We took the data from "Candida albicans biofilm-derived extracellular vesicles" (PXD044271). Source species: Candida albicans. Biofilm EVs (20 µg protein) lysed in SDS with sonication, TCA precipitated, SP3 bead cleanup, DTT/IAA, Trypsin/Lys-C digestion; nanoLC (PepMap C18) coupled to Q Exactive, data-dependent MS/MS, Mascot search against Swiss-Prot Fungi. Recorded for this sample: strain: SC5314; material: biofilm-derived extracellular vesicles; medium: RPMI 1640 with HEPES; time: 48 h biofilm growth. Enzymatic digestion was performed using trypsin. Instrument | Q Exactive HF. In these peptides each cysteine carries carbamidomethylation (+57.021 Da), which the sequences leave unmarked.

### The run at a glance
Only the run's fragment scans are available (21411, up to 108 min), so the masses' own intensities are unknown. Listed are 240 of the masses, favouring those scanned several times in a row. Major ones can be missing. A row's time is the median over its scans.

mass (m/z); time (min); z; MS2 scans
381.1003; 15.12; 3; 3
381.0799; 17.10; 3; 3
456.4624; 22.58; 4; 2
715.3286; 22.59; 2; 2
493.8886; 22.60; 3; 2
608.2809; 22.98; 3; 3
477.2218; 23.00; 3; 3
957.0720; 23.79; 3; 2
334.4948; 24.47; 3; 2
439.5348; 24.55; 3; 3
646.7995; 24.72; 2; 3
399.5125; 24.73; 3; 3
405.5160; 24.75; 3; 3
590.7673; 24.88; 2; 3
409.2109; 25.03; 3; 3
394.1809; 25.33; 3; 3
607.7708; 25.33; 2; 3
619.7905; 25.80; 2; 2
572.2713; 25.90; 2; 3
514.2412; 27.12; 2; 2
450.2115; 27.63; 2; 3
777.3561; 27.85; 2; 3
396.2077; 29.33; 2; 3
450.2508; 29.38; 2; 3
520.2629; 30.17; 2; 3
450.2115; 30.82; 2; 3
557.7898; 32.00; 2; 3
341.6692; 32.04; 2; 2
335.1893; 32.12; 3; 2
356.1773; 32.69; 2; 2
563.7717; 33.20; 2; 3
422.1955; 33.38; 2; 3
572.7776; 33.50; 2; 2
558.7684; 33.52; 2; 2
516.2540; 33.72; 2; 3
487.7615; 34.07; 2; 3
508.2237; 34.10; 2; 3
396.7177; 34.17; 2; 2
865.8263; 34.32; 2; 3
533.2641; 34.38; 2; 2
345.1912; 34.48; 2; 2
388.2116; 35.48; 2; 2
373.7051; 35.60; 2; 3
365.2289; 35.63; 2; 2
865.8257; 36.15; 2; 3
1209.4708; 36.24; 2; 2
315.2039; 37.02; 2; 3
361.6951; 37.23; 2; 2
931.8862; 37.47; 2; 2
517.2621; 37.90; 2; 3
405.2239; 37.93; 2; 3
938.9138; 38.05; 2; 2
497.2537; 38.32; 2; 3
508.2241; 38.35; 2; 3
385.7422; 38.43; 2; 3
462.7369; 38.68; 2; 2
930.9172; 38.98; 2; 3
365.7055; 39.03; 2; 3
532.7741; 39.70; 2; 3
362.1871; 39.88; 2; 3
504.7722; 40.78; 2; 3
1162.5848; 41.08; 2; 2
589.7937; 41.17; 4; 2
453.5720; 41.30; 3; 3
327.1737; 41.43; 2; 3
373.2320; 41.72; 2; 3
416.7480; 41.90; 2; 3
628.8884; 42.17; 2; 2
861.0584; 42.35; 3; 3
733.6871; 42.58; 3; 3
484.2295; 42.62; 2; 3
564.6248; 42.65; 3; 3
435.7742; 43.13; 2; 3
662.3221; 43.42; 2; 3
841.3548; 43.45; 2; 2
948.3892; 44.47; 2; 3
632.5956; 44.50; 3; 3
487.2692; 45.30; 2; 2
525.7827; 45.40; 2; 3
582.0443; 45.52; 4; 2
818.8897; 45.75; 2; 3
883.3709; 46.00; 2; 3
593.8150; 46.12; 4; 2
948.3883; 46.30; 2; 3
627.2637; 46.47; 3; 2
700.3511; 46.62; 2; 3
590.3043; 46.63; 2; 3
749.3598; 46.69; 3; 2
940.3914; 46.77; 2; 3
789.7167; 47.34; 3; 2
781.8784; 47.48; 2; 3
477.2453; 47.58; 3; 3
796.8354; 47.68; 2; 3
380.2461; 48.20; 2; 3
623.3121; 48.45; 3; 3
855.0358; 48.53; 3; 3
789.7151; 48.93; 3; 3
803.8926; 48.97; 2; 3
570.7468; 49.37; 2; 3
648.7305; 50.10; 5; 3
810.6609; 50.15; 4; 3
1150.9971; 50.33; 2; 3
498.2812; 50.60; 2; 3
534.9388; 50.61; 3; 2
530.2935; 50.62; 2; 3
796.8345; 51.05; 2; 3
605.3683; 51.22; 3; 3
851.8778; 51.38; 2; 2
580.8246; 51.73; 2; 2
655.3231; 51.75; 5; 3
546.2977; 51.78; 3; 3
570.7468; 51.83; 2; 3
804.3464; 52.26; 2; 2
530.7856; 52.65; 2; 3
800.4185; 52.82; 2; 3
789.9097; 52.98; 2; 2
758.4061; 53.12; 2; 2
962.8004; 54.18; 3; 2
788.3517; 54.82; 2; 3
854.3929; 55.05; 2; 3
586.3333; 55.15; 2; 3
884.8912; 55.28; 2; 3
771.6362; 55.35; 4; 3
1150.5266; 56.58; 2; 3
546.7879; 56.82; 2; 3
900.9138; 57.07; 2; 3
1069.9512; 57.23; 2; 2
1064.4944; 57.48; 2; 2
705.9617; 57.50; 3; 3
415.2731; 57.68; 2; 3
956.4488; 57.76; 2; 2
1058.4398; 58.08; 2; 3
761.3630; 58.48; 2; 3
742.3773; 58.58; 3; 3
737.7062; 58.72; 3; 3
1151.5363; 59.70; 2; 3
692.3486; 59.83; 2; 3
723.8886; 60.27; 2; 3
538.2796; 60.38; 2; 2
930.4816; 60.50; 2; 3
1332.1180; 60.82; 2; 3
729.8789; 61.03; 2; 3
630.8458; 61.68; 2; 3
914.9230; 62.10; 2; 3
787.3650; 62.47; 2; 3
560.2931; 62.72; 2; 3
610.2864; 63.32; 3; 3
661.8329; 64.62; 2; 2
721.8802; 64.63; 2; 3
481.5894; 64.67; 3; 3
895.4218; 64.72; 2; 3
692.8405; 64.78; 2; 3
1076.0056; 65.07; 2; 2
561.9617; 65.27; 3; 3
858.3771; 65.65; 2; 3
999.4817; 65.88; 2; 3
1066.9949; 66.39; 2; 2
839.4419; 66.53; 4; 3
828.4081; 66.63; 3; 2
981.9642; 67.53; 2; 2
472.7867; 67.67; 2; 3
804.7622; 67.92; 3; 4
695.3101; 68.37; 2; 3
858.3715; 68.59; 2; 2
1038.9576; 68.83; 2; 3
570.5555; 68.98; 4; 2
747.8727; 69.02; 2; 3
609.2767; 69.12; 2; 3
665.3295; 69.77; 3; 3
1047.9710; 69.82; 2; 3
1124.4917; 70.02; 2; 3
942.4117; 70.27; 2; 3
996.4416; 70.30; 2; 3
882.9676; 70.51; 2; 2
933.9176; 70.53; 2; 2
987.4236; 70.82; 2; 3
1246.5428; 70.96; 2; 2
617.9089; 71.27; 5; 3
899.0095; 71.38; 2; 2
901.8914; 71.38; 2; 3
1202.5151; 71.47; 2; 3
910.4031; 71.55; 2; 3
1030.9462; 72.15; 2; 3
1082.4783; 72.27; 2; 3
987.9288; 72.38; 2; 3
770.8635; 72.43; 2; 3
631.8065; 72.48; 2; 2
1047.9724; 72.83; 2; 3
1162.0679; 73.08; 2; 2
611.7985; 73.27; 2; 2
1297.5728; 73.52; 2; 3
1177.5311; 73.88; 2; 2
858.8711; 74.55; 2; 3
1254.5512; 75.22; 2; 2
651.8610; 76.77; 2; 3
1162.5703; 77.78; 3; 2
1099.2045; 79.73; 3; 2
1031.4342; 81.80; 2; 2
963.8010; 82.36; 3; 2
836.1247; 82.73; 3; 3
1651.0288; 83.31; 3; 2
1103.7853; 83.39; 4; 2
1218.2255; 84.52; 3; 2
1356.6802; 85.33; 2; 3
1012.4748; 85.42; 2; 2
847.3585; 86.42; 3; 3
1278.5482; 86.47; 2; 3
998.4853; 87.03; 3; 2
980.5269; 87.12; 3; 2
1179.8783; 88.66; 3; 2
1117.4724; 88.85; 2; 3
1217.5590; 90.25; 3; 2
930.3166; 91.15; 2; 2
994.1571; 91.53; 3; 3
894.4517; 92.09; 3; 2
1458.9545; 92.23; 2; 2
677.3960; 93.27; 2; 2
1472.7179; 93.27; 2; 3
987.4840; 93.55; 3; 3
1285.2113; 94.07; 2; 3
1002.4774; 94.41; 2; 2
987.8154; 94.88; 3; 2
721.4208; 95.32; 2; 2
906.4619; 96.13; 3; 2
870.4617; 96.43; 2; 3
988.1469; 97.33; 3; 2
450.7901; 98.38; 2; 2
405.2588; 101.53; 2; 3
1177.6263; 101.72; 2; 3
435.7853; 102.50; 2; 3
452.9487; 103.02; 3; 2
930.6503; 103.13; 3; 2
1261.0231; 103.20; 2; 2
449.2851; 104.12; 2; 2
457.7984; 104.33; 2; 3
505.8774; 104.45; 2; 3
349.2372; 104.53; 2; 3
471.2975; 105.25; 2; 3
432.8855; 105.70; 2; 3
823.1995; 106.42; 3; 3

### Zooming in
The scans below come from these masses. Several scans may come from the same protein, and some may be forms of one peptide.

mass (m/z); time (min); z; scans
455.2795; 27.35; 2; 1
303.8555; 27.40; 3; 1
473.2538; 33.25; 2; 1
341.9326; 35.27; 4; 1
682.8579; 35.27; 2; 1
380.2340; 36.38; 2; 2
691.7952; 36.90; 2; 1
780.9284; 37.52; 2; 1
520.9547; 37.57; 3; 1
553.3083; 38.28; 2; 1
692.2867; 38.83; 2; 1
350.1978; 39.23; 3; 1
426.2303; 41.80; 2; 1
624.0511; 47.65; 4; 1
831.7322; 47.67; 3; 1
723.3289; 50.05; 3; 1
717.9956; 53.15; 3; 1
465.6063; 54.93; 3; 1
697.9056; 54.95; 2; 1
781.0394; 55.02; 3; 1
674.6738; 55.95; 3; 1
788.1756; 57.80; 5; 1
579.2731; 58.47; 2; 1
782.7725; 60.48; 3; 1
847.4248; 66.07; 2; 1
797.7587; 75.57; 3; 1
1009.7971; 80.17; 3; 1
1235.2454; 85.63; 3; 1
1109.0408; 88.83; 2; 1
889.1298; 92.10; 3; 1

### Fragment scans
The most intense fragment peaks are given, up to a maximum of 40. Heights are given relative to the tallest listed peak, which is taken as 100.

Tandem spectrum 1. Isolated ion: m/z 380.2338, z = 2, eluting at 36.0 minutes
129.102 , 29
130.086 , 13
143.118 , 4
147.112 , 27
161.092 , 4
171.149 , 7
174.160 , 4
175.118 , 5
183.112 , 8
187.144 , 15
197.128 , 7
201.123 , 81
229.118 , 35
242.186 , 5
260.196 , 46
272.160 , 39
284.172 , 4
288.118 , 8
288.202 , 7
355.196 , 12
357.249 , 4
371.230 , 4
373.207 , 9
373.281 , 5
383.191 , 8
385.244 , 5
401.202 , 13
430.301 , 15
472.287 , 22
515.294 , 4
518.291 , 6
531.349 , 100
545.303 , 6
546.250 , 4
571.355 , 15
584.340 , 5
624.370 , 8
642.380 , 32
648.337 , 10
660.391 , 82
First choice: VETGIIK
How sure: 99%
Lower-ranked matches: -
Protein: Elongation factor 1-alpha 1 (TEF1, P0CY35)
Identified fragments: 129.10 is y1-H2O; 130.09 is y1-NH3; 147.11 is y1; 201.12 is a2; 229.12 is b2; 242.19 is y2-H2O; 260.20 is y2; 272.16 is TGI internal; 288.12 is ETG internal; 371.23 is p-H2O++; 373.28 is y3; 385.24 is TGII internal; 401.20 is ETGI internal; 430.30 is y4; 531.35 is y5; 642.38 is y6-H2O; 660.39 is y6

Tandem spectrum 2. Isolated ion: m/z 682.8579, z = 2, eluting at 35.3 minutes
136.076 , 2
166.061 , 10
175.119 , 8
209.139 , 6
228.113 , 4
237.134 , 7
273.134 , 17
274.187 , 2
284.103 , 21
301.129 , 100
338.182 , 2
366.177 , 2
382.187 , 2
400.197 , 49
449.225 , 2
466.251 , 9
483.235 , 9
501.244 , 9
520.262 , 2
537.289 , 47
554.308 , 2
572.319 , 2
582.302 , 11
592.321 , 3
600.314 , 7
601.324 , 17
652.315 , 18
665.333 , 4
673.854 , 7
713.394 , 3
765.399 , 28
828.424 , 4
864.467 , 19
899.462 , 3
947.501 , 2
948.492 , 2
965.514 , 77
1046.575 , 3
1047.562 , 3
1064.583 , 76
First choice: YHVTVIDAPGHR
How sure: 99%
Lower-ranked matches: -
Protein: Elongation factor 1-alpha 1 (TEF1, P0CY35)
Identified fragments: 136.08 is immonium Y; 175.12 is y1; 209.14 is HV-CO internal; 237.13 is HV internal; 273.13 is a2; 301.13 is b2; 338.18 is HVT internal; 382.19 is b3-H2O; 400.20 is b3; 449.23 is y4-NH3; 466.25 is y4; 483.24 is b4-H2O; 501.24 is b4; 520.26 is y5-NH3; 537.29 is y5; 572.32 is a5; 582.30 is b5-H2O; 592.32 is y11-H2O++; 600.31 is b5; 601.32 is y11++; 652.32 is y6; 673.85 is p-H2O++; 713.39 is b6; 765.40 is y7; 828.42 is b7; 864.47 is y8; 899.46 is b8; 947.50 is y9-H2O; 948.49 is y9-NH3; 965.51 is y9; 1046.58 is y10-H2O; 1047.56 is y10-NH3; 1064.58 is y10

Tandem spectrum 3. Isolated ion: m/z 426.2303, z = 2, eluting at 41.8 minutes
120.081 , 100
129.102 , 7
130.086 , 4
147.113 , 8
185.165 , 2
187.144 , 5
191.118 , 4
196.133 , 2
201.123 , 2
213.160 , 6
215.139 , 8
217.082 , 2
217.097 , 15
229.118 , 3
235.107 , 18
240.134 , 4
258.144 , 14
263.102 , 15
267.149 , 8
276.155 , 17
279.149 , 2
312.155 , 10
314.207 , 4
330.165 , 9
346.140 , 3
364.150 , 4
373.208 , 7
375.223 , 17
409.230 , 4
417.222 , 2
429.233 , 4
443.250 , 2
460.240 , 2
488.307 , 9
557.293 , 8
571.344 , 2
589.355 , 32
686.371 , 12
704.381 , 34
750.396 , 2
First choice: FDTLVEK
How sure: 99%
Lower-ranked matches: -
Protein: Elongation factor 1-alpha 1 (TEF1, P0CY35)
Identified fragments: 120.08 is immonium F; 129.10 is y1-H2O; 130.09 is y1-NH3; 147.11 is y1; 185.17 is LV-CO internal; 187.14 is TL-CO internal; 201.12 is VE-CO internal; 213.16 is LV internal; 215.14 is TL internal; 217.08 is DT internal; 229.12 is VE internal; 235.11 is a2; 258.14 is y2-H2O; 263.10 is b2; 276.16 is y2; 312.16 is DTL-H2O internal; 314.21 is TLV internal; 330.17 is DTL internal; 346.14 is b3-H2O; 364.15 is b3; 375.22 is y3; 417.22 is p-H2O++; 429.23 is DTLV internal; 443.25 is TLVE internal; 488.31 is y4; 571.34 is y5-H2O; 589.36 is y5; 686.37 is y6-H2O; 704.38 is y6

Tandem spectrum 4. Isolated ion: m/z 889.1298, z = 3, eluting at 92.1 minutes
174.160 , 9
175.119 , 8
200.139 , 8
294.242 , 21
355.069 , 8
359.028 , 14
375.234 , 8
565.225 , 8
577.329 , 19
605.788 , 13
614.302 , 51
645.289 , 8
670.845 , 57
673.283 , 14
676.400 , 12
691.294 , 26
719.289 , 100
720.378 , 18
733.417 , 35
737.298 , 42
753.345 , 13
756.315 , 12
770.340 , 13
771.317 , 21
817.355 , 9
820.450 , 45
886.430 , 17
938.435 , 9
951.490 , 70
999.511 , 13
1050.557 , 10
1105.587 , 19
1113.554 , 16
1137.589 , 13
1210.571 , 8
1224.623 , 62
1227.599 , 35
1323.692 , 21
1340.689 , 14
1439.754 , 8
First choice: LPQPSYAELNNLVSSVMSGVTTSLR via the M+2 peak
How sure: 98%
Lower-ranked matches: -
Protein: Tubulin beta chain (TUB2, P10875)
Identified fragments: 175.12 is y1; 375.23 is y3; 577.33 is y5; 676.40 is y6; 733.42 is y7; 820.45 is y8; 886.43 is b8; 951.49 is y9; 999.51 is b9; 1050.56 is y10; 1113.55 is b10; 1137.59 is y11; 1210.57 is b11-NH3; 1224.62 is y12; 1227.60 is b11; 1323.69 is y13; 1340.69 is b12; 1439.75 is b13

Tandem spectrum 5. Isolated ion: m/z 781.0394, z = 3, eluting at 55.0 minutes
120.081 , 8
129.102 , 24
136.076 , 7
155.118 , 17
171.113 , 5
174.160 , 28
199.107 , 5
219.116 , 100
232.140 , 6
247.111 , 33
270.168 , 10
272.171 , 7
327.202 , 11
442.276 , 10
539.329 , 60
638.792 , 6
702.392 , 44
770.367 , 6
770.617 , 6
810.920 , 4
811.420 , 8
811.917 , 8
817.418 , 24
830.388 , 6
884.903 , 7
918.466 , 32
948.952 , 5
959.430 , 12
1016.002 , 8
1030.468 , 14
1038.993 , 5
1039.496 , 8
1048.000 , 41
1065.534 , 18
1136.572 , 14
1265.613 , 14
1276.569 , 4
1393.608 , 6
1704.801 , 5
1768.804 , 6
First choice: M(+15.99)VPTKPM(+15.99)CVEAFTDYPPLGR
How sure: 98%
Lower-ranked matches: -
Protein: Elongation factor 1-alpha 1 (TEF1, P0CY35)
Identified fragments: 120.08 is immonium F; 136.08 is immonium Y; 171.11 is LG internal; 199.11 is PT internal; 219.12 is a2; 232.14 is y2; 247.11 is b2; 270.17 is y5++; 327.20 is PTK internal; 442.28 is y4; 539.33 is y5; 638.79 is b11++; 702.39 is y6; 817.42 is y7; 884.90 is y15++; 918.47 is y8; 948.95 is y16++; 1016.00 is y18-CH4SO++; 1038.99 is y18-H2O++; 1039.50 is y18-NH3++; 1048.00 is y18++; 1065.53 is y9; 1136.57 is y10; 1265.61 is y11; 1276.57 is b11; 1704.80 is y15-CH4SO; 1768.80 is y15

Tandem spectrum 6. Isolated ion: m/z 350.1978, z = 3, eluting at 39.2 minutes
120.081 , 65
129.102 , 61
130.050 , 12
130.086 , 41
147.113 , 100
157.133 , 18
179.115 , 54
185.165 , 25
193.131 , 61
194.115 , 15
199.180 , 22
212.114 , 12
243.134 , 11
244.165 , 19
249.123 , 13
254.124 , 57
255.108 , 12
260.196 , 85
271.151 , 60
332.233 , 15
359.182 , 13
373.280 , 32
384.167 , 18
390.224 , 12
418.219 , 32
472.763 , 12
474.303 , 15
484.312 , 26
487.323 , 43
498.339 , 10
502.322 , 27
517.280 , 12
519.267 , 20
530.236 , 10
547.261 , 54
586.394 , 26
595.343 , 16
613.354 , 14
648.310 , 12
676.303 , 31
First choice: NRFEEIIK
How sure: 99%
Lower-ranked matches: -
Protein: Elongation factor 1-alpha 1 (TEF1, P0CY35)
Identified fragments: 120.08 is immonium F; 129.10 is y1-H2O; 130.09 is y1-NH3; 147.11 is y1; 243.13 is EI internal; 254.12 is b2-NH3; 260.20 is y2; 271.15 is b2; 373.28 is y3; 390.22 is a3; 418.22 is b3; 484.31 is y4-H2O; 502.32 is y4; 519.27 is a4; 530.24 is b4-NH3; 547.26 is b4; 613.35 is y5-H2O; 648.31 is a5; 676.30 is b5

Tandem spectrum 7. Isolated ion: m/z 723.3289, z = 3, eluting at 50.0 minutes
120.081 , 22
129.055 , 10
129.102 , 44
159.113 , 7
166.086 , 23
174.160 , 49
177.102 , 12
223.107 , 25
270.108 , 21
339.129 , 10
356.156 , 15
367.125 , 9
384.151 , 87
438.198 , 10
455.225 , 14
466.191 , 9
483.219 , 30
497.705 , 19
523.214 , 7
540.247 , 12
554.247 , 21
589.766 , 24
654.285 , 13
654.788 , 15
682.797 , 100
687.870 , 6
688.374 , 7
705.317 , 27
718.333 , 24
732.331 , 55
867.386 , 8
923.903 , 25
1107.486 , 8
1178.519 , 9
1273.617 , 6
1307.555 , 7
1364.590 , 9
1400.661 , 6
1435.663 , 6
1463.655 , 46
First choice: SVEM(+15.99)HHEQLAEGVPGDNVGF
How sure: 85%
Lower-ranked matches: -
Protein: Elongation factor 1-alpha 1 (TEF1, P0CY35)
Identified fragments: 120.08 is immonium F; 159.11 is a2; 166.09 is y1; 223.11 is y2; 270.11 is PGD internal; 384.15 is PGDN internal; 483.22 is PGDNV internal; 497.71 is b8++; 554.25 is b9++; 589.77 is b10++; 654.29 is b11++; 654.79 is b11++ iso1; 682.80 is b12++; 705.32 is y7; 732.33 is b13++; 923.90 is b17++; 1107.49 is b9; 1178.52 is b10; 1307.56 is b11; 1364.59 is b12; 1435.66 is a13; 1463.66 is b13

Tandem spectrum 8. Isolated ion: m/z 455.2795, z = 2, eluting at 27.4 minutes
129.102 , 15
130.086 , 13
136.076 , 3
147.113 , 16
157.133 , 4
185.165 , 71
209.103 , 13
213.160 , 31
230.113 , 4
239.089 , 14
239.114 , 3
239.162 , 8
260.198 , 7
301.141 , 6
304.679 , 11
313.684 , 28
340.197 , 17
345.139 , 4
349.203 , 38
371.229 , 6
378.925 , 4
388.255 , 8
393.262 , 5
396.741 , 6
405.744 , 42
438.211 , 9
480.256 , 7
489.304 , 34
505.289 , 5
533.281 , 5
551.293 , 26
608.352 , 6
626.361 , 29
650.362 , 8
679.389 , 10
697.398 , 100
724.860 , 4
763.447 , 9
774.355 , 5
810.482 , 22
First choice: VLAHTQIK
How sure: 99%
Lower-ranked matches: -
Protein: Large ribosomal subunit protein uL3 (RPL3, Q59LS1)
Identified fragments: 129.10 is y1-H2O; 130.09 is y1-NH3; 147.11 is y1; 185.17 is a2; 209.10 is AH internal; 213.16 is b2; 230.11 is TQ internal; 239.11 is HT internal; 260.20 is y2; 304.68 is y5-H2O++; 313.68 is y5++; 340.20 is y6-H2O++; 349.20 is y6++; 371.23 is y3-NH3; 388.26 is y3; 396.74 is y7-H2O++; 405.74 is y7++; 438.21 is AHTQ internal; 480.26 is HTQI internal; 489.30 is y4; 608.35 is y5-H2O; 626.36 is y5; 650.36 is b6; 679.39 is y6-H2O; 697.40 is y6; 763.45 is b7; 810.48 is y7

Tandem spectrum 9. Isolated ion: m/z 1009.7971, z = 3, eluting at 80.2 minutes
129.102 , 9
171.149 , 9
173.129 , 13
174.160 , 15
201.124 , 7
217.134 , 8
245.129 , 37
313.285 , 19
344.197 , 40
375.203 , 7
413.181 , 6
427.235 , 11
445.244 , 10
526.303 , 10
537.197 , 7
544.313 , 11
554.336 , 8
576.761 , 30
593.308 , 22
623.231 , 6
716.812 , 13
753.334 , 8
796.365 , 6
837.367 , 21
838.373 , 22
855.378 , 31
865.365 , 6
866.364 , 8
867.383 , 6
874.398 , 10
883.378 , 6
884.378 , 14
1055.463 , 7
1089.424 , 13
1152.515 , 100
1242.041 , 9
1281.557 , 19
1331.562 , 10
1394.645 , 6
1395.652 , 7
First choice: TVPFVPISGWN(+0.98)GDNM(+15.99)IEPSTNCPWYK via the M+1 peak
How sure: 75%
Lower-ranked matches: TVPFVPISGWNGDN(+0.98)M(+15.99)IEPSTNCPWYK via the M+1 peak (15%)
Protein: Elongation factor 1-alpha 1 (TEF1, P0CY35)
Identified fragments under the best match: 129.10 is y1-H2O; 173.13 is a2; 201.12 is b2; 217.13 is PF-CO internal; 245.13 is PF internal; 344.20 is VPF internal; 427.24 is b4-H2O; 445.24 is b4; 526.30 is b5-H2O; 544.31 is b5; 554.34 is PFVPI internal; 576.76 is y9++; 593.31 is y4; 753.33 is y5; 867.38 is y6; 1055.46 is y8; 1152.52 is y9; 1242.04 is y21++; 1281.56 is y10; 1394.65 is y11; 1395.65 is y11 iso1

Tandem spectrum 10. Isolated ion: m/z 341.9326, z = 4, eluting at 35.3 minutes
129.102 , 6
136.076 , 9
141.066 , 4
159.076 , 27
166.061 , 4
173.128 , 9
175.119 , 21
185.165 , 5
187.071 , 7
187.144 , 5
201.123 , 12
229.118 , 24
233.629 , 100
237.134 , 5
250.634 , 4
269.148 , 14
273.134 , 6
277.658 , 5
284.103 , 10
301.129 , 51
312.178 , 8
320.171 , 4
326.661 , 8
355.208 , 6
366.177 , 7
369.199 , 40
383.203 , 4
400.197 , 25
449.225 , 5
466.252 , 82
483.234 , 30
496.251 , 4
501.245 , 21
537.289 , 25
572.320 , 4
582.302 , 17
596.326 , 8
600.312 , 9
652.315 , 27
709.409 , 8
Same neutral mass as scan 2, in a different charge state and at about the same time. Shared peaks include that scan's b2, b3, b4, b5, y1, y4, y5 and y6.
First choice: YHVTVIDAPGHR
How sure: 99%
Lower-ranked matches: -
Protein: Elongation factor 1-alpha 1 (TEF1, P0CY35)
Identified fragments: 136.08 is immonium Y; 159.08 is DA-CO internal; 173.13 is VT-CO internal; 175.12 is y1; 187.07 is DA internal; 201.12 is VT internal; 229.12 is ID internal; 233.63 is y4++; 237.13 is HV internal; 269.15 is y5++; 273.13 is a2; 301.13 is b2; 312.18 is y2; 326.66 is y6++; 369.20 is y3; 383.20 is y7++; 400.20 is b3; 449.23 is y4-NH3; 466.25 is y4; 483.23 is b4-H2O; 501.25 is b4; 537.29 is y5; 572.32 is a5; 582.30 is b5-H2O; 600.31 is b5; 652.32 is y6

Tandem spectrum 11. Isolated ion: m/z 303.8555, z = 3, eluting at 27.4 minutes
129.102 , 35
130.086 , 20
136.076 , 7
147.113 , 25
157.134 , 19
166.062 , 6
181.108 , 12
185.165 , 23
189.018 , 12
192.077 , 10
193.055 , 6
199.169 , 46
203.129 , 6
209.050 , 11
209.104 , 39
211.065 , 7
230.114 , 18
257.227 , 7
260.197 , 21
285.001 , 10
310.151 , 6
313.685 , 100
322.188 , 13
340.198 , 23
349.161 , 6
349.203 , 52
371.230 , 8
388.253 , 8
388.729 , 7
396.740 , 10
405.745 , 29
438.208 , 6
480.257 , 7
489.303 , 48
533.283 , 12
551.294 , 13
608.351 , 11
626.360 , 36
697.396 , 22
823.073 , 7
The same neutral mass as scan 8, in a different charge state and at about the same time. Shared peaks include scan 8's y2, y3, y4, y5, y5++, y6, y6++ and y7++.
First choice: VLAHTQIK
How sure: 99%
Lower-ranked matches: -
Protein: Large ribosomal subunit protein uL3 (RPL3, Q59LS1)
Identified fragments: 129.10 is y1-H2O; 130.09 is y1-NH3; 147.11 is y1; 181.11 is AH-CO internal; 185.17 is a2; 209.10 is AH internal; 230.11 is TQ internal; 260.20 is y2; 310.15 is AHT internal; 313.69 is y5++; 322.19 is LAH internal; 340.20 is y6-H2O++; 349.20 is y6++; 371.23 is y3-NH3; 388.25 is y3; 396.74 is y7-H2O++; 405.75 is y7++; 438.21 is AHTQ internal; 480.26 is HTQI internal; 489.30 is y4; 608.35 is y5-H2O; 626.36 is y5; 697.40 is y6

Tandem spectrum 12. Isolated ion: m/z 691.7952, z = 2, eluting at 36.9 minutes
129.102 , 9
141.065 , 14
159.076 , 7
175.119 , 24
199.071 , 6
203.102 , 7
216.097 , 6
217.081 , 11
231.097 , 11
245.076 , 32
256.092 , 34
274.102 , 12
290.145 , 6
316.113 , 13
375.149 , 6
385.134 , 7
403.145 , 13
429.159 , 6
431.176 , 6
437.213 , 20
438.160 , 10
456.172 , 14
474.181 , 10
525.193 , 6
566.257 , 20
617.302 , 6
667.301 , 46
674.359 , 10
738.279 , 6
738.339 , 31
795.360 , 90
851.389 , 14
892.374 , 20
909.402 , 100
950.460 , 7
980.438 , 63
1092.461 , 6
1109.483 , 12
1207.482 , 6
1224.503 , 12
First choice: GTDEANGATEFDR
How sure: 99%
Lower-ranked matches: -
Protein: Large ribosomal subunit protein uL3 (RPL3, Q59LS1)
Identified fragments: 141.07 is b2-H2O; 159.08 is b2; 175.12 is y1; 199.07 is TD-H2O internal; 203.10 is TE-CO internal; 217.08 is TD internal; 231.10 is TE internal; 245.08 is DE internal; 256.09 is b3-H2O; 274.10 is b3; 290.15 is y2; 316.11 is DEA internal; 375.15 is a4; 385.13 is b4-H2O; 403.15 is b4; 437.21 is y3; 456.17 is b5-H2O; 474.18 is b5; 566.26 is y4; 667.30 is y5; 738.34 is y6; 795.36 is y7; 892.37 is y8-NH3; 909.40 is y8; 980.44 is y9; 1092.46 is y10-NH3; 1109.48 is y10; 1207.48 is y11-NH3; 1224.50 is y11

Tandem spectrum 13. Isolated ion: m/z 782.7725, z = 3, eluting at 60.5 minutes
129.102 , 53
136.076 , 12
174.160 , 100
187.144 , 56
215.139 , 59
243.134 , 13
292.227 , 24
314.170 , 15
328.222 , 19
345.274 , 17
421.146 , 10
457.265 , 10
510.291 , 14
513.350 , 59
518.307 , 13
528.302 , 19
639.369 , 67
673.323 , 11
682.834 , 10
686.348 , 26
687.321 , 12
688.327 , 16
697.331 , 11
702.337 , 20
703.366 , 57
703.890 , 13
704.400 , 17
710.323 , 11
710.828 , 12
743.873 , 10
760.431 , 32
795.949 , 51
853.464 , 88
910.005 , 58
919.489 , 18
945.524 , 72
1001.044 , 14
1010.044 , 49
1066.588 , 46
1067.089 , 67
First choice: TLLEAIDAIEPPTRPTDKPLR
How sure: 99%
Lower-ranked matches: -
Protein: Elongation factor 1-alpha 1 (TEF1, P0CY35)
Identified fragments: 187.14 is a2; 215.14 is b2; 243.13 is LE internal; 314.17 is LEA internal; 328.22 is b3; 457.27 is b4; 510.29 is b5-H2O; 513.35 is y4; 528.30 is b5; 639.37 is y11++; 703.89 is y12++; 760.43 is y13++; 795.95 is y14++; 853.46 is y15++; 910.01 is y16++; 945.52 is y17++; 1001.04 is y18-H2O++; 1010.04 is y18++; 1066.59 is y19++; 1067.09 is y19++ iso1

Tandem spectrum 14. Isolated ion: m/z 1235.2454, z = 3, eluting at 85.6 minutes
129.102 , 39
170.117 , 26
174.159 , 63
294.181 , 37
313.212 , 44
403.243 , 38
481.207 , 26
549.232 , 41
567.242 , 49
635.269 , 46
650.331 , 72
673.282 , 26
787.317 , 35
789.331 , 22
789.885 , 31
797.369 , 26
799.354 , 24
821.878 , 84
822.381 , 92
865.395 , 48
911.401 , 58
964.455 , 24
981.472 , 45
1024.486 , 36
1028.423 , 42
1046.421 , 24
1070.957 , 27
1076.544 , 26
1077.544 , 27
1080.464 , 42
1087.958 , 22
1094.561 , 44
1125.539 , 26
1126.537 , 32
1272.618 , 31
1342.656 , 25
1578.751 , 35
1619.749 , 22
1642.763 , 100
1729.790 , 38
First choice: no confident match

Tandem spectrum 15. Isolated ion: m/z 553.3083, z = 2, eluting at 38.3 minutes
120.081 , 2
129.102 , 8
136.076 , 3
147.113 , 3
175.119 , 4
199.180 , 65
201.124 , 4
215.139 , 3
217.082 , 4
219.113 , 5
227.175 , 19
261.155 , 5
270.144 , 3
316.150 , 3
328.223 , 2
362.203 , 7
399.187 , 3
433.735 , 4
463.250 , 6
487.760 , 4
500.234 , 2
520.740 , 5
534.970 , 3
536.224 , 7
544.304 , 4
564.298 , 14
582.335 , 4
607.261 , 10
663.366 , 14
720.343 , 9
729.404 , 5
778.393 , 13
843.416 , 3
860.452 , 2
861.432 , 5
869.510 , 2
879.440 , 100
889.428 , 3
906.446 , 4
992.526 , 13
First choice: IITDVTTTNK
How sure: 99%
Lower-ranked matches: -
Protein: Calcineurin-like phosphoesterase domain-containing protein (CAALFM_C503930CA, A0A1D8PNT7)
Identified fragments: 129.10 is y1-H2O; 147.11 is y1; 199.18 is a2; 201.12 is VT internal; 215.14 is IT internal; 217.08 is TD internal; 227.18 is b2; 261.16 is y2; 316.15 is TDV internal; 328.22 is b3; 362.20 is y3; 463.25 is y4; 487.76 is y9-H2O++; 544.30 is p-H2O++; 564.30 is y5; 663.37 is y6; 778.39 is y7; 861.43 is y8-H2O; 879.44 is y8; 992.53 is y9

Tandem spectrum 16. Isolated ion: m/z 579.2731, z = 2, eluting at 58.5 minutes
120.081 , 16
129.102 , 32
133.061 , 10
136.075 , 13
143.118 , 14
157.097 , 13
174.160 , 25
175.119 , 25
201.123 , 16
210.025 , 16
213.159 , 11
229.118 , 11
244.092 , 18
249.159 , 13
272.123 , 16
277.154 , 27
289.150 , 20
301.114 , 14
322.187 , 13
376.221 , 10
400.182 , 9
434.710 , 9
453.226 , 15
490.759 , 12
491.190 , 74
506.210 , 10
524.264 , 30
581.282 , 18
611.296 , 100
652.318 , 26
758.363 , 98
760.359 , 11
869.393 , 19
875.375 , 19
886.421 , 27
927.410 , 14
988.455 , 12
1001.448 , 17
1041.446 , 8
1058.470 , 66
First choice: VGDQFSAMFR
How sure: 99%
Lower-ranked matches: -
Protein: Tubulin beta chain (TUB2, P10875)
Identified fragments: 120.08 is immonium F; 129.10 is a2; 157.10 is b2; 175.12 is y1; 244.09 is DQ internal; 272.12 is b3; 301.11 is GDQ internal; 322.19 is y2; 400.18 is b4; 434.71 is y7-H2O++; 453.23 is y3; 524.26 is y4; 611.30 is y5; 758.36 is y6; 869.39 is y7-NH3; 886.42 is y7; 1001.45 is y8; 1041.45 is y9-NH3; 1058.47 is y9

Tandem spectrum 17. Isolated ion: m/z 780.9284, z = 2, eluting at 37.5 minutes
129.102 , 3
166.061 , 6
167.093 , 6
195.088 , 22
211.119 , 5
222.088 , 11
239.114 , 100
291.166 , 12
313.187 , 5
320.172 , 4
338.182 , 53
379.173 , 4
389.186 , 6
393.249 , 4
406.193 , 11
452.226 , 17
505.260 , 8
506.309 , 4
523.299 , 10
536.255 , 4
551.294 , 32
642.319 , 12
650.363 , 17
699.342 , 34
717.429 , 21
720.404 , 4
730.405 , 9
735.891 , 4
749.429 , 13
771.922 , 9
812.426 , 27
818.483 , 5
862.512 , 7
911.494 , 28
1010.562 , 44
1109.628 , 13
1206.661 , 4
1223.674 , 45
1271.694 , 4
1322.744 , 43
First choice: THVNVVVIGHVDSGK
How sure: 99%
Lower-ranked matches: -
Protein: Elongation factor 1-alpha 1 (TEF1, P0CY35)
Identified fragments: 129.10 is y1-H2O; 167.09 is GH-CO internal; 195.09 is GH internal; 211.12 is a2; 239.11 is b2; 291.17 is y3; 313.19 is VNV internal; 320.17 is b3-H2O; 338.18 is b3; 406.19 is y4; 452.23 is b4; 505.26 is y5; 523.30 is a5; 551.29 is b5; 642.32 is y6; 650.36 is b6; 699.34 is y7; 730.41 is y14++; 749.43 is b7; 771.92 is p-H2O++; 812.43 is y8; 862.51 is b8; 911.49 is y9; 1010.56 is y10; 1109.63 is y11; 1223.67 is y12; 1322.74 is y13

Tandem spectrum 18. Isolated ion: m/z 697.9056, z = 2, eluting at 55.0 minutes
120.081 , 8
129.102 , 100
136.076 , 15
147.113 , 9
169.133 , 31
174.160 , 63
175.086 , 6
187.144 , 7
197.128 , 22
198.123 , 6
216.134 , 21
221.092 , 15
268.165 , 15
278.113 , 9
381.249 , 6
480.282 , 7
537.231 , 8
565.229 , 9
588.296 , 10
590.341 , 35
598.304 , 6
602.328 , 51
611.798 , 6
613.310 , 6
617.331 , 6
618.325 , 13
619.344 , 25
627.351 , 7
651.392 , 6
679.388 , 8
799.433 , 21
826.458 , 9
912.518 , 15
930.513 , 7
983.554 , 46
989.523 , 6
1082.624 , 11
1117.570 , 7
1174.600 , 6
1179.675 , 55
First choice: SKPVALTAFLGYK
How sure: 99%
Lower-ranked matches: -
Protein: Large ribosomal subunit protein uL3 (RPL3, Q59LS1)
Identified fragments: 120.08 is immonium F; 129.10 is y1-H2O; 136.08 is immonium Y; 147.11 is y1; 198.12 is b2-H2O; 216.13 is b2; 268.17 is PVA internal; 381.25 is PVAL internal; 480.28 is y4; 590.34 is y11++; 627.35 is y5; 799.43 is y7; 912.52 is y8; 983.55 is y9; 1082.62 is y10; 1179.68 is y11

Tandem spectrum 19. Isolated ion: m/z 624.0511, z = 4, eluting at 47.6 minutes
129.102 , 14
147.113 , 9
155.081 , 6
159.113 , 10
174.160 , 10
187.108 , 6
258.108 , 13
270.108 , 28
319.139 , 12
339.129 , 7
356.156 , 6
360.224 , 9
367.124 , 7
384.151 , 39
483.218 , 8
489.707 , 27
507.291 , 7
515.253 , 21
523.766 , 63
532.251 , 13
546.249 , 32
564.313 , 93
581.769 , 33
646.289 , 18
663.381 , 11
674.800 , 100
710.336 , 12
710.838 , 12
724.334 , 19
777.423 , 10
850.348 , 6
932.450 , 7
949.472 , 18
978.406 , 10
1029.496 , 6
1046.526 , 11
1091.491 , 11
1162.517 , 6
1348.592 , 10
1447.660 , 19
First choice: SVEMHHEQLAEGVPGDNVGFNVK
How sure: 99%
Lower-ranked matches: -
Protein: Elongation factor 1-alpha 1 (TEF1, P0CY35)
Identified fragments: 129.10 is y1-H2O; 147.11 is y1; 155.08 is PG internal; 159.11 is a2; 187.11 is b2; 258.11 is EQ internal; 270.11 is PGD internal; 319.14 is GFN internal; 360.22 is y3; 384.15 is PGDN internal; 483.22 is PGDNV internal; 489.71 is b8++; 507.29 is y4; 515.25 is y10-NH3++; 523.77 is y10++; 546.25 is b9++; 564.31 is y5; 581.77 is b10++; 646.29 is b11++; 663.38 is y6; 674.80 is b12++; 724.33 is b13++; 777.42 is y7; 850.35 is b7; 932.45 is y9-NH3; 949.47 is y9; 978.41 is b8; 1029.50 is y10-NH3; 1046.53 is y10; 1091.49 is b9; 1348.59 is b12; 1447.66 is b13

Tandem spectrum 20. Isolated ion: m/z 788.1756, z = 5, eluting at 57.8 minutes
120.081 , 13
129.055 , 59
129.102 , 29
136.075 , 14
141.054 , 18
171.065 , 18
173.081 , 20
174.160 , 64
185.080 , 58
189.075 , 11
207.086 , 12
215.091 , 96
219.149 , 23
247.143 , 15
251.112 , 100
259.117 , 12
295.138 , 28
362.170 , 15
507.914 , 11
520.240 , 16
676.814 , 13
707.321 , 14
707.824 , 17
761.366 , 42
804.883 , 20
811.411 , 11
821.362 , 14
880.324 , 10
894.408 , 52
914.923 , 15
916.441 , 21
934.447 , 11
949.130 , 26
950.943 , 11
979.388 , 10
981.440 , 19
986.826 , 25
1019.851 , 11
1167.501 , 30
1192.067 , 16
First choice: GCDSFNAQVIVLNHPGQISAGYSPVLDCHTAHIACK
How sure: 60%
Lower-ranked matches: -
Protein: Elongation factor 1-alpha 1 (TEF1, P0CY35), if the peptide is right
Identified fragments: 120.08 is immonium F; 129.10 is y1-H2O; 136.08 is immonium Y; 507.91 is y13+++; 761.37 is y13++; 804.88 is y14++; 880.32 is b8; 914.92 is y16++; 949.13 is y26+++; 979.39 is b9; 986.83 is y27+++; 1019.85 is y28+++

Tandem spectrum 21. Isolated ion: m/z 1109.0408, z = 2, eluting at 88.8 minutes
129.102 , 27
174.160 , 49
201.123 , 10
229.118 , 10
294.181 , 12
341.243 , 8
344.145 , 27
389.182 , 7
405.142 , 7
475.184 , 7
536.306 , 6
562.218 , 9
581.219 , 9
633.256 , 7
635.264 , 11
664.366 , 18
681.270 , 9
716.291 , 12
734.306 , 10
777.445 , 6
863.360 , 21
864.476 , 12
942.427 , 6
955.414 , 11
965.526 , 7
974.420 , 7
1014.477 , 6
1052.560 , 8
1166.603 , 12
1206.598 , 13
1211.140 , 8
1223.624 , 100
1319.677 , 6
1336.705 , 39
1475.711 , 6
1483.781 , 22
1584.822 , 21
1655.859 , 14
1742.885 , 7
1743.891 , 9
First choice: DLDMSATFIGNSTSIQELFK
How sure: 99%
Lower-ranked matches: -
Protein: Tubulin beta chain (TUB2, P10875)
Identified fragments: 129.10 is y1-H2O; 201.12 is a2; 229.12 is b2; 294.18 is y2; 344.15 is b3; 405.14 is DMSA internal; 475.18 is b4; 536.31 is y4; 562.22 is b5; 633.26 is b6; 664.37 is y5; 716.29 is b7-H2O; 734.31 is b7; 777.45 is y6; 863.36 is b8-H2O; 864.48 is y7; 965.53 is y8; 1052.56 is y9; 1166.60 is y10; 1206.60 is y11-NH3; 1223.62 is y11; 1319.68 is y12-NH3; 1336.71 is y12; 1483.78 is y13; 1584.82 is y14; 1655.86 is y15; 1742.89 is y16; 1743.89 is y16 iso1

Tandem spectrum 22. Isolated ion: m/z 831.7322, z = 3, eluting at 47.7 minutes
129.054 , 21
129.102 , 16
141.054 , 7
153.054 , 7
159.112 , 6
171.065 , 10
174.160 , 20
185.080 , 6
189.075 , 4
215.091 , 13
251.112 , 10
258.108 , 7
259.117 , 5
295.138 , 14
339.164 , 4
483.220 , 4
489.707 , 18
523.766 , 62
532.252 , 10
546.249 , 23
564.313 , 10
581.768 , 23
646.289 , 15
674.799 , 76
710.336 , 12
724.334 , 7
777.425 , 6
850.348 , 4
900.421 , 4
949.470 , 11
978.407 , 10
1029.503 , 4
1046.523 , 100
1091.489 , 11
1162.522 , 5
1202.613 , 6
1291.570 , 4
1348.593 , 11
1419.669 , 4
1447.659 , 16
Same neutral mass as scan 19, in a different charge state and at about the same time. Recurring here: scan 19's b12++, b13, b13++, y5, y7, y9, y10 and y10++.
First choice: SVEMHHEQLAEGVPGDNVGFNVK
How sure: 90%
Lower-ranked matches: -
Protein: Elongation factor 1-alpha 1 (TEF1, P0CY35)
Identified fragments: 129.10 is y1-H2O; 159.11 is a2; 258.11 is EQ internal; 483.22 is PGDNV internal; 489.71 is b8++; 523.77 is y10++; 546.25 is b9++; 564.31 is y5; 581.77 is b10++; 646.29 is b11++; 674.80 is b12++; 724.33 is b13++; 777.43 is y7; 850.35 is b7; 949.47 is y9; 978.41 is b8; 1029.50 is y10-NH3; 1046.52 is y10; 1091.49 is b9; 1162.52 is b10; 1202.61 is y12; 1291.57 is b11; 1348.59 is b12; 1419.67 is a13; 1447.66 is b13

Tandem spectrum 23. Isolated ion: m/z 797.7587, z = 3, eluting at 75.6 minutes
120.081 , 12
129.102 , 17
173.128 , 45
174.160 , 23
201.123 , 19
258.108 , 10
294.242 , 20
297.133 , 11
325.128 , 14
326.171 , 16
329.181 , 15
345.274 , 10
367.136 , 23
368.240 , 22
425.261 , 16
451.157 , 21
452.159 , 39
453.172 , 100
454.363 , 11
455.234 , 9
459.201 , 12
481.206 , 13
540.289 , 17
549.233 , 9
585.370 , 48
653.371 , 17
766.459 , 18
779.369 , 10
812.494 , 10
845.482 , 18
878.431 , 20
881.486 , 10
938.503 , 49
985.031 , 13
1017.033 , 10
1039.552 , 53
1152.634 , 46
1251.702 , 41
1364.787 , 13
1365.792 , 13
First choice: SIQEENPDLIVITGDLIDIHR via the M+1 peak
How sure: 99%
Lower-ranked matches: -
Protein: Calcineurin-like phosphoesterase domain-containing protein (CAALFM_C503930CA, A0A1D8PNT7)
Identified fragments: 173.13 is a2; 201.12 is b2; 258.11 is QE internal; 326.17 is PDL internal; 329.18 is b3; 425.26 is y3; 540.29 is y4; 653.37 is y5; 766.46 is y6; 845.48 is y15++; 881.49 is y7; 938.50 is y8; 1039.55 is y9; 1152.63 is y10; 1251.70 is y11; 1364.79 is y12; 1365.79 is y12 iso1

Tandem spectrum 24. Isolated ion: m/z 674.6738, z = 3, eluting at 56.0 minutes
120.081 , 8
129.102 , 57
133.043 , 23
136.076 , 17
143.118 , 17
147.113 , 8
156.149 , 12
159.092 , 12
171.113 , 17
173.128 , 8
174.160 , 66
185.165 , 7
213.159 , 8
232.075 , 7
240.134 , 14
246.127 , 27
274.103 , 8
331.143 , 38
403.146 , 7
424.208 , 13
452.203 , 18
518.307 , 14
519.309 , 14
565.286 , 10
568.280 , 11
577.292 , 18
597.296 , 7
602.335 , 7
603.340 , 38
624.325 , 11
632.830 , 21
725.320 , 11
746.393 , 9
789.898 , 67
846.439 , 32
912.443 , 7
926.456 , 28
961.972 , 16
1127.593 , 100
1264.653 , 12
First choice: VACIGAWHPANVNWTVAR
How sure: 90%
Lower-ranked matches: -
Protein: Large ribosomal subunit protein uL3 (RPL3, Q59LS1)
Identified fragments: 133.04 is immonium C(cam); 143.12 is a2; 159.09 is immonium W; 171.11 is b2; 232.08 is AC internal; 331.14 is b3; 452.20 is GAWH internal; 632.83 is y11++; 746.39 is y6; 789.90 is y14++; 846.44 is y15++; 926.46 is y16++; 961.97 is y17++; 1127.59 is y10; 1264.65 is y11

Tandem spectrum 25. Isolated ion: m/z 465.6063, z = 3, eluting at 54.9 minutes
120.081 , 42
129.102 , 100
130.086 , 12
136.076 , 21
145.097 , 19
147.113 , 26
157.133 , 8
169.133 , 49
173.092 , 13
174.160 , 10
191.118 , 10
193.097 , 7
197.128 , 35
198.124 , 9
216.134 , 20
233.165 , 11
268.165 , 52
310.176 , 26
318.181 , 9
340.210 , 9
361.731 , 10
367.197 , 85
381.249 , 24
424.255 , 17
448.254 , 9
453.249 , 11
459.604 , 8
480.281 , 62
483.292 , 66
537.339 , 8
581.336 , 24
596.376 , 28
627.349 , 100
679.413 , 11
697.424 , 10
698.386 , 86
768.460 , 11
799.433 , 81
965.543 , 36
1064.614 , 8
The same neutral mass as scan 18, in a different charge state and at about the same time. Recurring here: scan 18's b2, y1, y4, y5 and y7.
First choice: SKPVALTAFLGYK
How sure: 99%
Lower-ranked matches: -
Protein: Large ribosomal subunit protein uL3 (RPL3, Q59LS1)
Identified fragments: 120.08 is immonium F; 129.10 is y1-H2O; 130.09 is y1-NH3; 136.08 is immonium Y; 145.10 is TA-CO internal; 147.11 is y1; 169.13 is PV-CO internal; 173.09 is TA internal; 197.13 is PV internal; 198.12 is b2-H2O; 216.13 is b2; 268.17 is PVA internal; 310.18 is y2; 318.18 is FLG internal; 340.21 is b7-H2O++; 367.20 is y3; 381.25 is PVAL internal; 448.25 is y8-NH3++; 459.60 is p-H2O+++; 480.28 is y4; 483.29 is b5; 581.34 is y11-H2O++; 596.38 is b6; 627.35 is y5; 679.41 is b7-H2O; 697.42 is b7; 698.39 is y6; 768.46 is b8; 799.43 is y7; 965.54 is y9-H2O; 1064.61 is y10-H2O

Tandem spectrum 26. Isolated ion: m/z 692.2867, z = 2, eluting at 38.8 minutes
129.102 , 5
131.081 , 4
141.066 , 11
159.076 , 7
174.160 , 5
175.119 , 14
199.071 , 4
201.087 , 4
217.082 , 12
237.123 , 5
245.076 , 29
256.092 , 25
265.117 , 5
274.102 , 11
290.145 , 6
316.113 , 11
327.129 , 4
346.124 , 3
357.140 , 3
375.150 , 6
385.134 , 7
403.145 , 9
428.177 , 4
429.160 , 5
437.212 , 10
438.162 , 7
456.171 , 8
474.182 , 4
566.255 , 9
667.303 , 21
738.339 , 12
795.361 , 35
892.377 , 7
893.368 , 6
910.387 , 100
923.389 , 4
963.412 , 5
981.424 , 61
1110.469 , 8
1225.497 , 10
Against scan 12, this peptide measures about 0.98 Da heavier. Shared peaks include scan 12's b5, y1, y2, y3, y4, y5, y6 and y7. Shifted by that mass: scan 12's y8 to 910.39, y9 to 981.42, y10 to 1110.47, y11 to 1225.50.
First choice: GTDEAN(+0.98)GATEFDR
How sure: 99%
Lower-ranked matches: -
Protein: Large ribosomal subunit protein uL3 (RPL3, Q59LS1)
Identified fragments: 131.08 is a2; 141.07 is b2-H2O; 159.08 is b2; 175.12 is y1; 199.07 is TD-H2O internal; 201.09 is EA internal; 217.08 is TD internal; 245.08 is DE internal; 256.09 is b3-H2O; 274.10 is b3; 290.15 is y2; 316.11 is DEA internal; 346.12 is TDE internal; 375.15 is a4; 385.13 is b4-H2O; 403.15 is b4; 437.21 is y3; 456.17 is b5-H2O; 474.18 is b5; 566.26 is y4; 667.30 is y5; 738.34 is y6; 795.36 is y7; 892.38 is y8-H2O; 893.37 is y8-NH3; 910.39 is y8; 963.41 is y9-H2O; 981.42 is y9; 1110.47 is y10; 1225.50 is y11

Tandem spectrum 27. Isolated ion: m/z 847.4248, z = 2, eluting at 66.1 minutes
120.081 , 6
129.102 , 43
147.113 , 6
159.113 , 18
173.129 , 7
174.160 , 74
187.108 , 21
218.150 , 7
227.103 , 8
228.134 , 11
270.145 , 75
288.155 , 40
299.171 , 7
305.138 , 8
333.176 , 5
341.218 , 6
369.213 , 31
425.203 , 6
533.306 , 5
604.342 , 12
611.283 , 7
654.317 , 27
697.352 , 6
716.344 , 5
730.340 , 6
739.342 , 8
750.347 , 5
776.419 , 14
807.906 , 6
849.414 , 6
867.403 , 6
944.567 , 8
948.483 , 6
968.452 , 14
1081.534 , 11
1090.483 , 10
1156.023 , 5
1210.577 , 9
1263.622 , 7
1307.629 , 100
First choice: SVTVPELTQQMFDAK
How sure: 99%
Lower-ranked matches: -
Protein: Tubulin beta chain (TUB2, P10875)
Identified fragments: 120.08 is immonium F; 129.10 is y1-H2O; 147.11 is y1; 159.11 is a2; 187.11 is b2; 218.15 is y2; 227.10 is PE internal; 270.15 is b3-H2O; 288.16 is b3; 333.18 is y3; 369.21 is b4-H2O; 425.20 is y7-H2O++; 611.28 is y5; 654.32 is y11++; 697.35 is PELTQQ internal; 739.34 is y6; 867.40 is y7; 968.45 is y8; 1081.53 is y9; 1210.58 is y10; 1307.63 is y11

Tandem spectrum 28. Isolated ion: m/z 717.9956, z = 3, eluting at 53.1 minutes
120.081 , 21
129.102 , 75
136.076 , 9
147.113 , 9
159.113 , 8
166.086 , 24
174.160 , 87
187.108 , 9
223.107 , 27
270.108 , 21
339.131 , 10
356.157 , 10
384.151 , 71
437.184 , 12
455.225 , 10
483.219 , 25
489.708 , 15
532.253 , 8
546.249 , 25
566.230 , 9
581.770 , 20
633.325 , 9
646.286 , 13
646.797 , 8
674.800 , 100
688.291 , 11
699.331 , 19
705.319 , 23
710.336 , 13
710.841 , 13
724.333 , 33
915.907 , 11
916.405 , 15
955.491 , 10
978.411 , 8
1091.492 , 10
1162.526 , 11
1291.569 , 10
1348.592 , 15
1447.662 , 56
Relative to scan 7, the neutral mass is about 16.00 Da lighter. Shared peaks include scan 7's y1, y2 and y7. Shifted by that mass, divided by the ion's charge: scan 7's b8++ to 489.71, b9 to 1091.49, b9++ to 546.25, b10 to 1162.53, b10++ to 581.77.
First choice: SVEMHHEQLAEGVPGDNVGF
How sure: 99%
Lower-ranked matches: -
Protein: Elongation factor 1-alpha 1 (TEF1, P0CY35)
Identified fragments: 120.08 is immonium F; 159.11 is a2; 166.09 is y1; 187.11 is b2; 223.11 is y2; 270.11 is PGD internal; 384.15 is PGDN internal; 483.22 is PGDNV internal; 489.71 is b8++; 546.25 is b9++; 581.77 is b10++; 646.29 is b11++; 674.80 is b12++; 688.29 is y7-NH3; 705.32 is y7; 724.33 is b13++; 915.91 is b17++; 916.41 is b17++ iso1; 978.41 is b8; 1091.49 is b9; 1162.53 is b10; 1291.57 is b11; 1348.59 is b12; 1447.66 is b13

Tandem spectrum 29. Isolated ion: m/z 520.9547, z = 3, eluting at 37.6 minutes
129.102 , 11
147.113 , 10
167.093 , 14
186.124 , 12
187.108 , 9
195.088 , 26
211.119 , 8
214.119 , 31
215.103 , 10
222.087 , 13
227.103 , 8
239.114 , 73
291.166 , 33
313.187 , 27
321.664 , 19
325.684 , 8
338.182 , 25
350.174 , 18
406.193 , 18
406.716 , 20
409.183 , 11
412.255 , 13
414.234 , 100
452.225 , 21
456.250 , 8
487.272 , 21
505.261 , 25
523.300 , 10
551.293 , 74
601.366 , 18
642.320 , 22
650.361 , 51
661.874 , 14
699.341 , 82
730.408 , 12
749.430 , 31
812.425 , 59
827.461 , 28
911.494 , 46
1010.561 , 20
The same neutral mass as scan 17, at another charge and at about the same time. Shared peaks include scan 17's y4, y5, y6, y7, y8, y9, y10 and y14++.
First choice: THVNVVVIGHVDSGK
How sure: 99%
Lower-ranked matches: -
Protein: Elongation factor 1-alpha 1 (TEF1, P0CY35)
Identified fragments: 129.10 is y1-H2O; 147.11 is y1; 186.12 is y2-H2O; 187.11 is y2-NH3; 195.09 is y4-NH3++; 211.12 is a2; 214.12 is VN internal; 215.10 is VD internal; 239.11 is b2; 291.17 is y3; 313.19 is VNV internal; 321.66 is y6++; 325.68 is b6++; 338.18 is b3; 350.17 is y7++; 406.19 is y4; 406.72 is y8++; 409.18 is GHVD internal; 412.26 is VNVV internal; 452.23 is b4; 456.25 is y9++; 487.27 is y14+++; 505.26 is y5; 523.30 is a5; 551.29 is b5; 642.32 is y6; 650.36 is b6; 661.87 is y13++; 699.34 is y7; 730.41 is y14++; 749.43 is b7; 812.43 is y8; 911.49 is y9; 1010.56 is y10

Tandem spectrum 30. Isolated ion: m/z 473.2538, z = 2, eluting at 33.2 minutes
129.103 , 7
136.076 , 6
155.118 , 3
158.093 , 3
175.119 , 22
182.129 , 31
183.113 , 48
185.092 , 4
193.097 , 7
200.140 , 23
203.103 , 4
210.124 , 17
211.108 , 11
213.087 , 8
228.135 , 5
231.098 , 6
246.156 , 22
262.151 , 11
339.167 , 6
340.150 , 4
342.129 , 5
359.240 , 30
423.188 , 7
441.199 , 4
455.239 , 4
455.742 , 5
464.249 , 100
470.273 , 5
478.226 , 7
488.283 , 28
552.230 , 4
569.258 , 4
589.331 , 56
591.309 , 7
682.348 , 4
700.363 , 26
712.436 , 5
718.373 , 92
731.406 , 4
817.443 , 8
First choice: QVETELAR
How sure: 99%
Lower-ranked matches: -
Protein: Large ribosomal subunit protein uL3 (RPL3, Q59LS1)
Identified fragments: 158.09 is y1-NH3; 175.12 is y1; 200.14 is a2; 203.10 is ET-CO internal; 210.12 is b2-H2O; 211.11 is b2-NH3; 213.09 is ET-H2O internal; 228.14 is b2; 231.10 is ET internal; 246.16 is y2; 339.17 is b3-H2O; 340.15 is b3-NH3; 359.24 is y3; 441.20 is b4-NH3; 464.25 is p-H2O++; 470.27 is y4-H2O; 488.28 is y4; 569.26 is b5-H2O; 589.33 is y5; 682.35 is b6-H2O; 718.37 is y6; 817.44 is y7

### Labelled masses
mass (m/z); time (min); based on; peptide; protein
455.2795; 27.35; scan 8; VLAHTQIK; RPL3
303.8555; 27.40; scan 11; VLAHTQIK; RPL3
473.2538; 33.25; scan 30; QVETELAR; RPL3
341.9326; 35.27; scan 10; YHVTVIDAPGHR; TEF1
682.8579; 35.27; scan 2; YHVTVIDAPGHR; TEF1
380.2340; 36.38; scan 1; VETGIIK; TEF1
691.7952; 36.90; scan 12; GTDEANGATEFDR; RPL3
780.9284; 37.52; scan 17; THVNVVVIGHVDSGK; TEF1
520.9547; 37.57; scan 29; THVNVVVIGHVDSGK; TEF1
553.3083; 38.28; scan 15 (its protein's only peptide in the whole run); IITDVTTTNK; Calcineurin-like phosphoesterase domain-containing protein (A0A1D8PNT7) (rests on one peptide)
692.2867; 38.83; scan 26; GTDEAN(+0.98)GATEFDR; RPL3
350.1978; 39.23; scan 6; NRFEEIIK; TEF1
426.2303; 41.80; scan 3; FDTLVEK; TEF1
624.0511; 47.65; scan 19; SVEMHHEQLAEGVPGDNVGFNVK; TEF1
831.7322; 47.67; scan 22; SVEMHHEQLAEGVPGDNVGFNVK; TEF1
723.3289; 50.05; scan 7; SVEM(+15.99)HHEQLAEGVPGDNVGF; TEF1
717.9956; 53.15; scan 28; SVEMHHEQLAEGVPGDNVGF; TEF1
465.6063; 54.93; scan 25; SKPVALTAFLGYK; RPL3
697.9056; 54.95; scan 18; SKPVALTAFLGYK; RPL3
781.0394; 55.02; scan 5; M(+15.99)VPTKPM(+15.99)CVEAFTDYPPLGR; TEF1
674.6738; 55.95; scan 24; VACIGAWHPANVNWTVAR; RPL3
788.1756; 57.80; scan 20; GCDSFNAQVIVLNHPGQISAGYSPVLDCHTAHIACK (uncertain); TEF1, if the peptide is right
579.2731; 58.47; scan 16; VGDQFSAMFR; TUB2
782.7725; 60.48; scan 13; TLLEAIDAIEPPTRPTDKPLR; TEF1
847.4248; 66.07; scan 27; SVTVPELTQQMFDAK; TUB2
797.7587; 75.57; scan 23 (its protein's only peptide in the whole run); SIQEENPDLIVITGDLIDIHR via the M+1 peak; Calcineurin-like phosphoesterase domain-containing protein (A0A1D8PNT7) (rests on one peptide)
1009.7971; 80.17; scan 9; TVPFVPISGWN(+0.98)GDNM(+15.99)IEPSTNCPWYK via the M+1 peak (uncertain); TEF1
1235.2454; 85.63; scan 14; unknown; -
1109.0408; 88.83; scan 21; DLDMSATFIGNSTSIQELFK; TUB2
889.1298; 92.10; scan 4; LPQPSYAELNNLVSSVMSGVTTSLR via the M+2 peak; TUB2

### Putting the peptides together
- Scans 1, 2, 3, 5, 6, 7, 9, 10, 13, 17, 19, 22, 28 and 29: 10 peptides of Elongation factor 1-alpha 1 (TEF1, P0CY35). These scans cover residues 6-20, 85-96, 163-170, 185-210, 225-245, 265-271, 289-311, 370-376 and 402-421 of its 458 residues. Scan 20 may belong here too.
- Scans 4, 16, 21 and 27: 4 peptides of Tubulin beta chain (TUB2, P10875). These scans cover residues 217-241, 283-297, 360-379 and 381-390 of its 449 residues.
- Scans 8, 11, 12, 18, 24, 25, 26 and 30: 5 peptides of Large ribosomal subunit protein uL3 (RPL3, Q59LS1). These scans cover residues 38-50, 143-150, 160-167, 249-266 and 288-300 of its 389 residues.
- Scans 15 and 23: 2 peptides of Calcineurin-like phosphoesterase domain-containing protein (CAALFM_C503930CA, A0A1D8PNT7). These scans cover residues 132-141 and 315-335 of its 601 residues.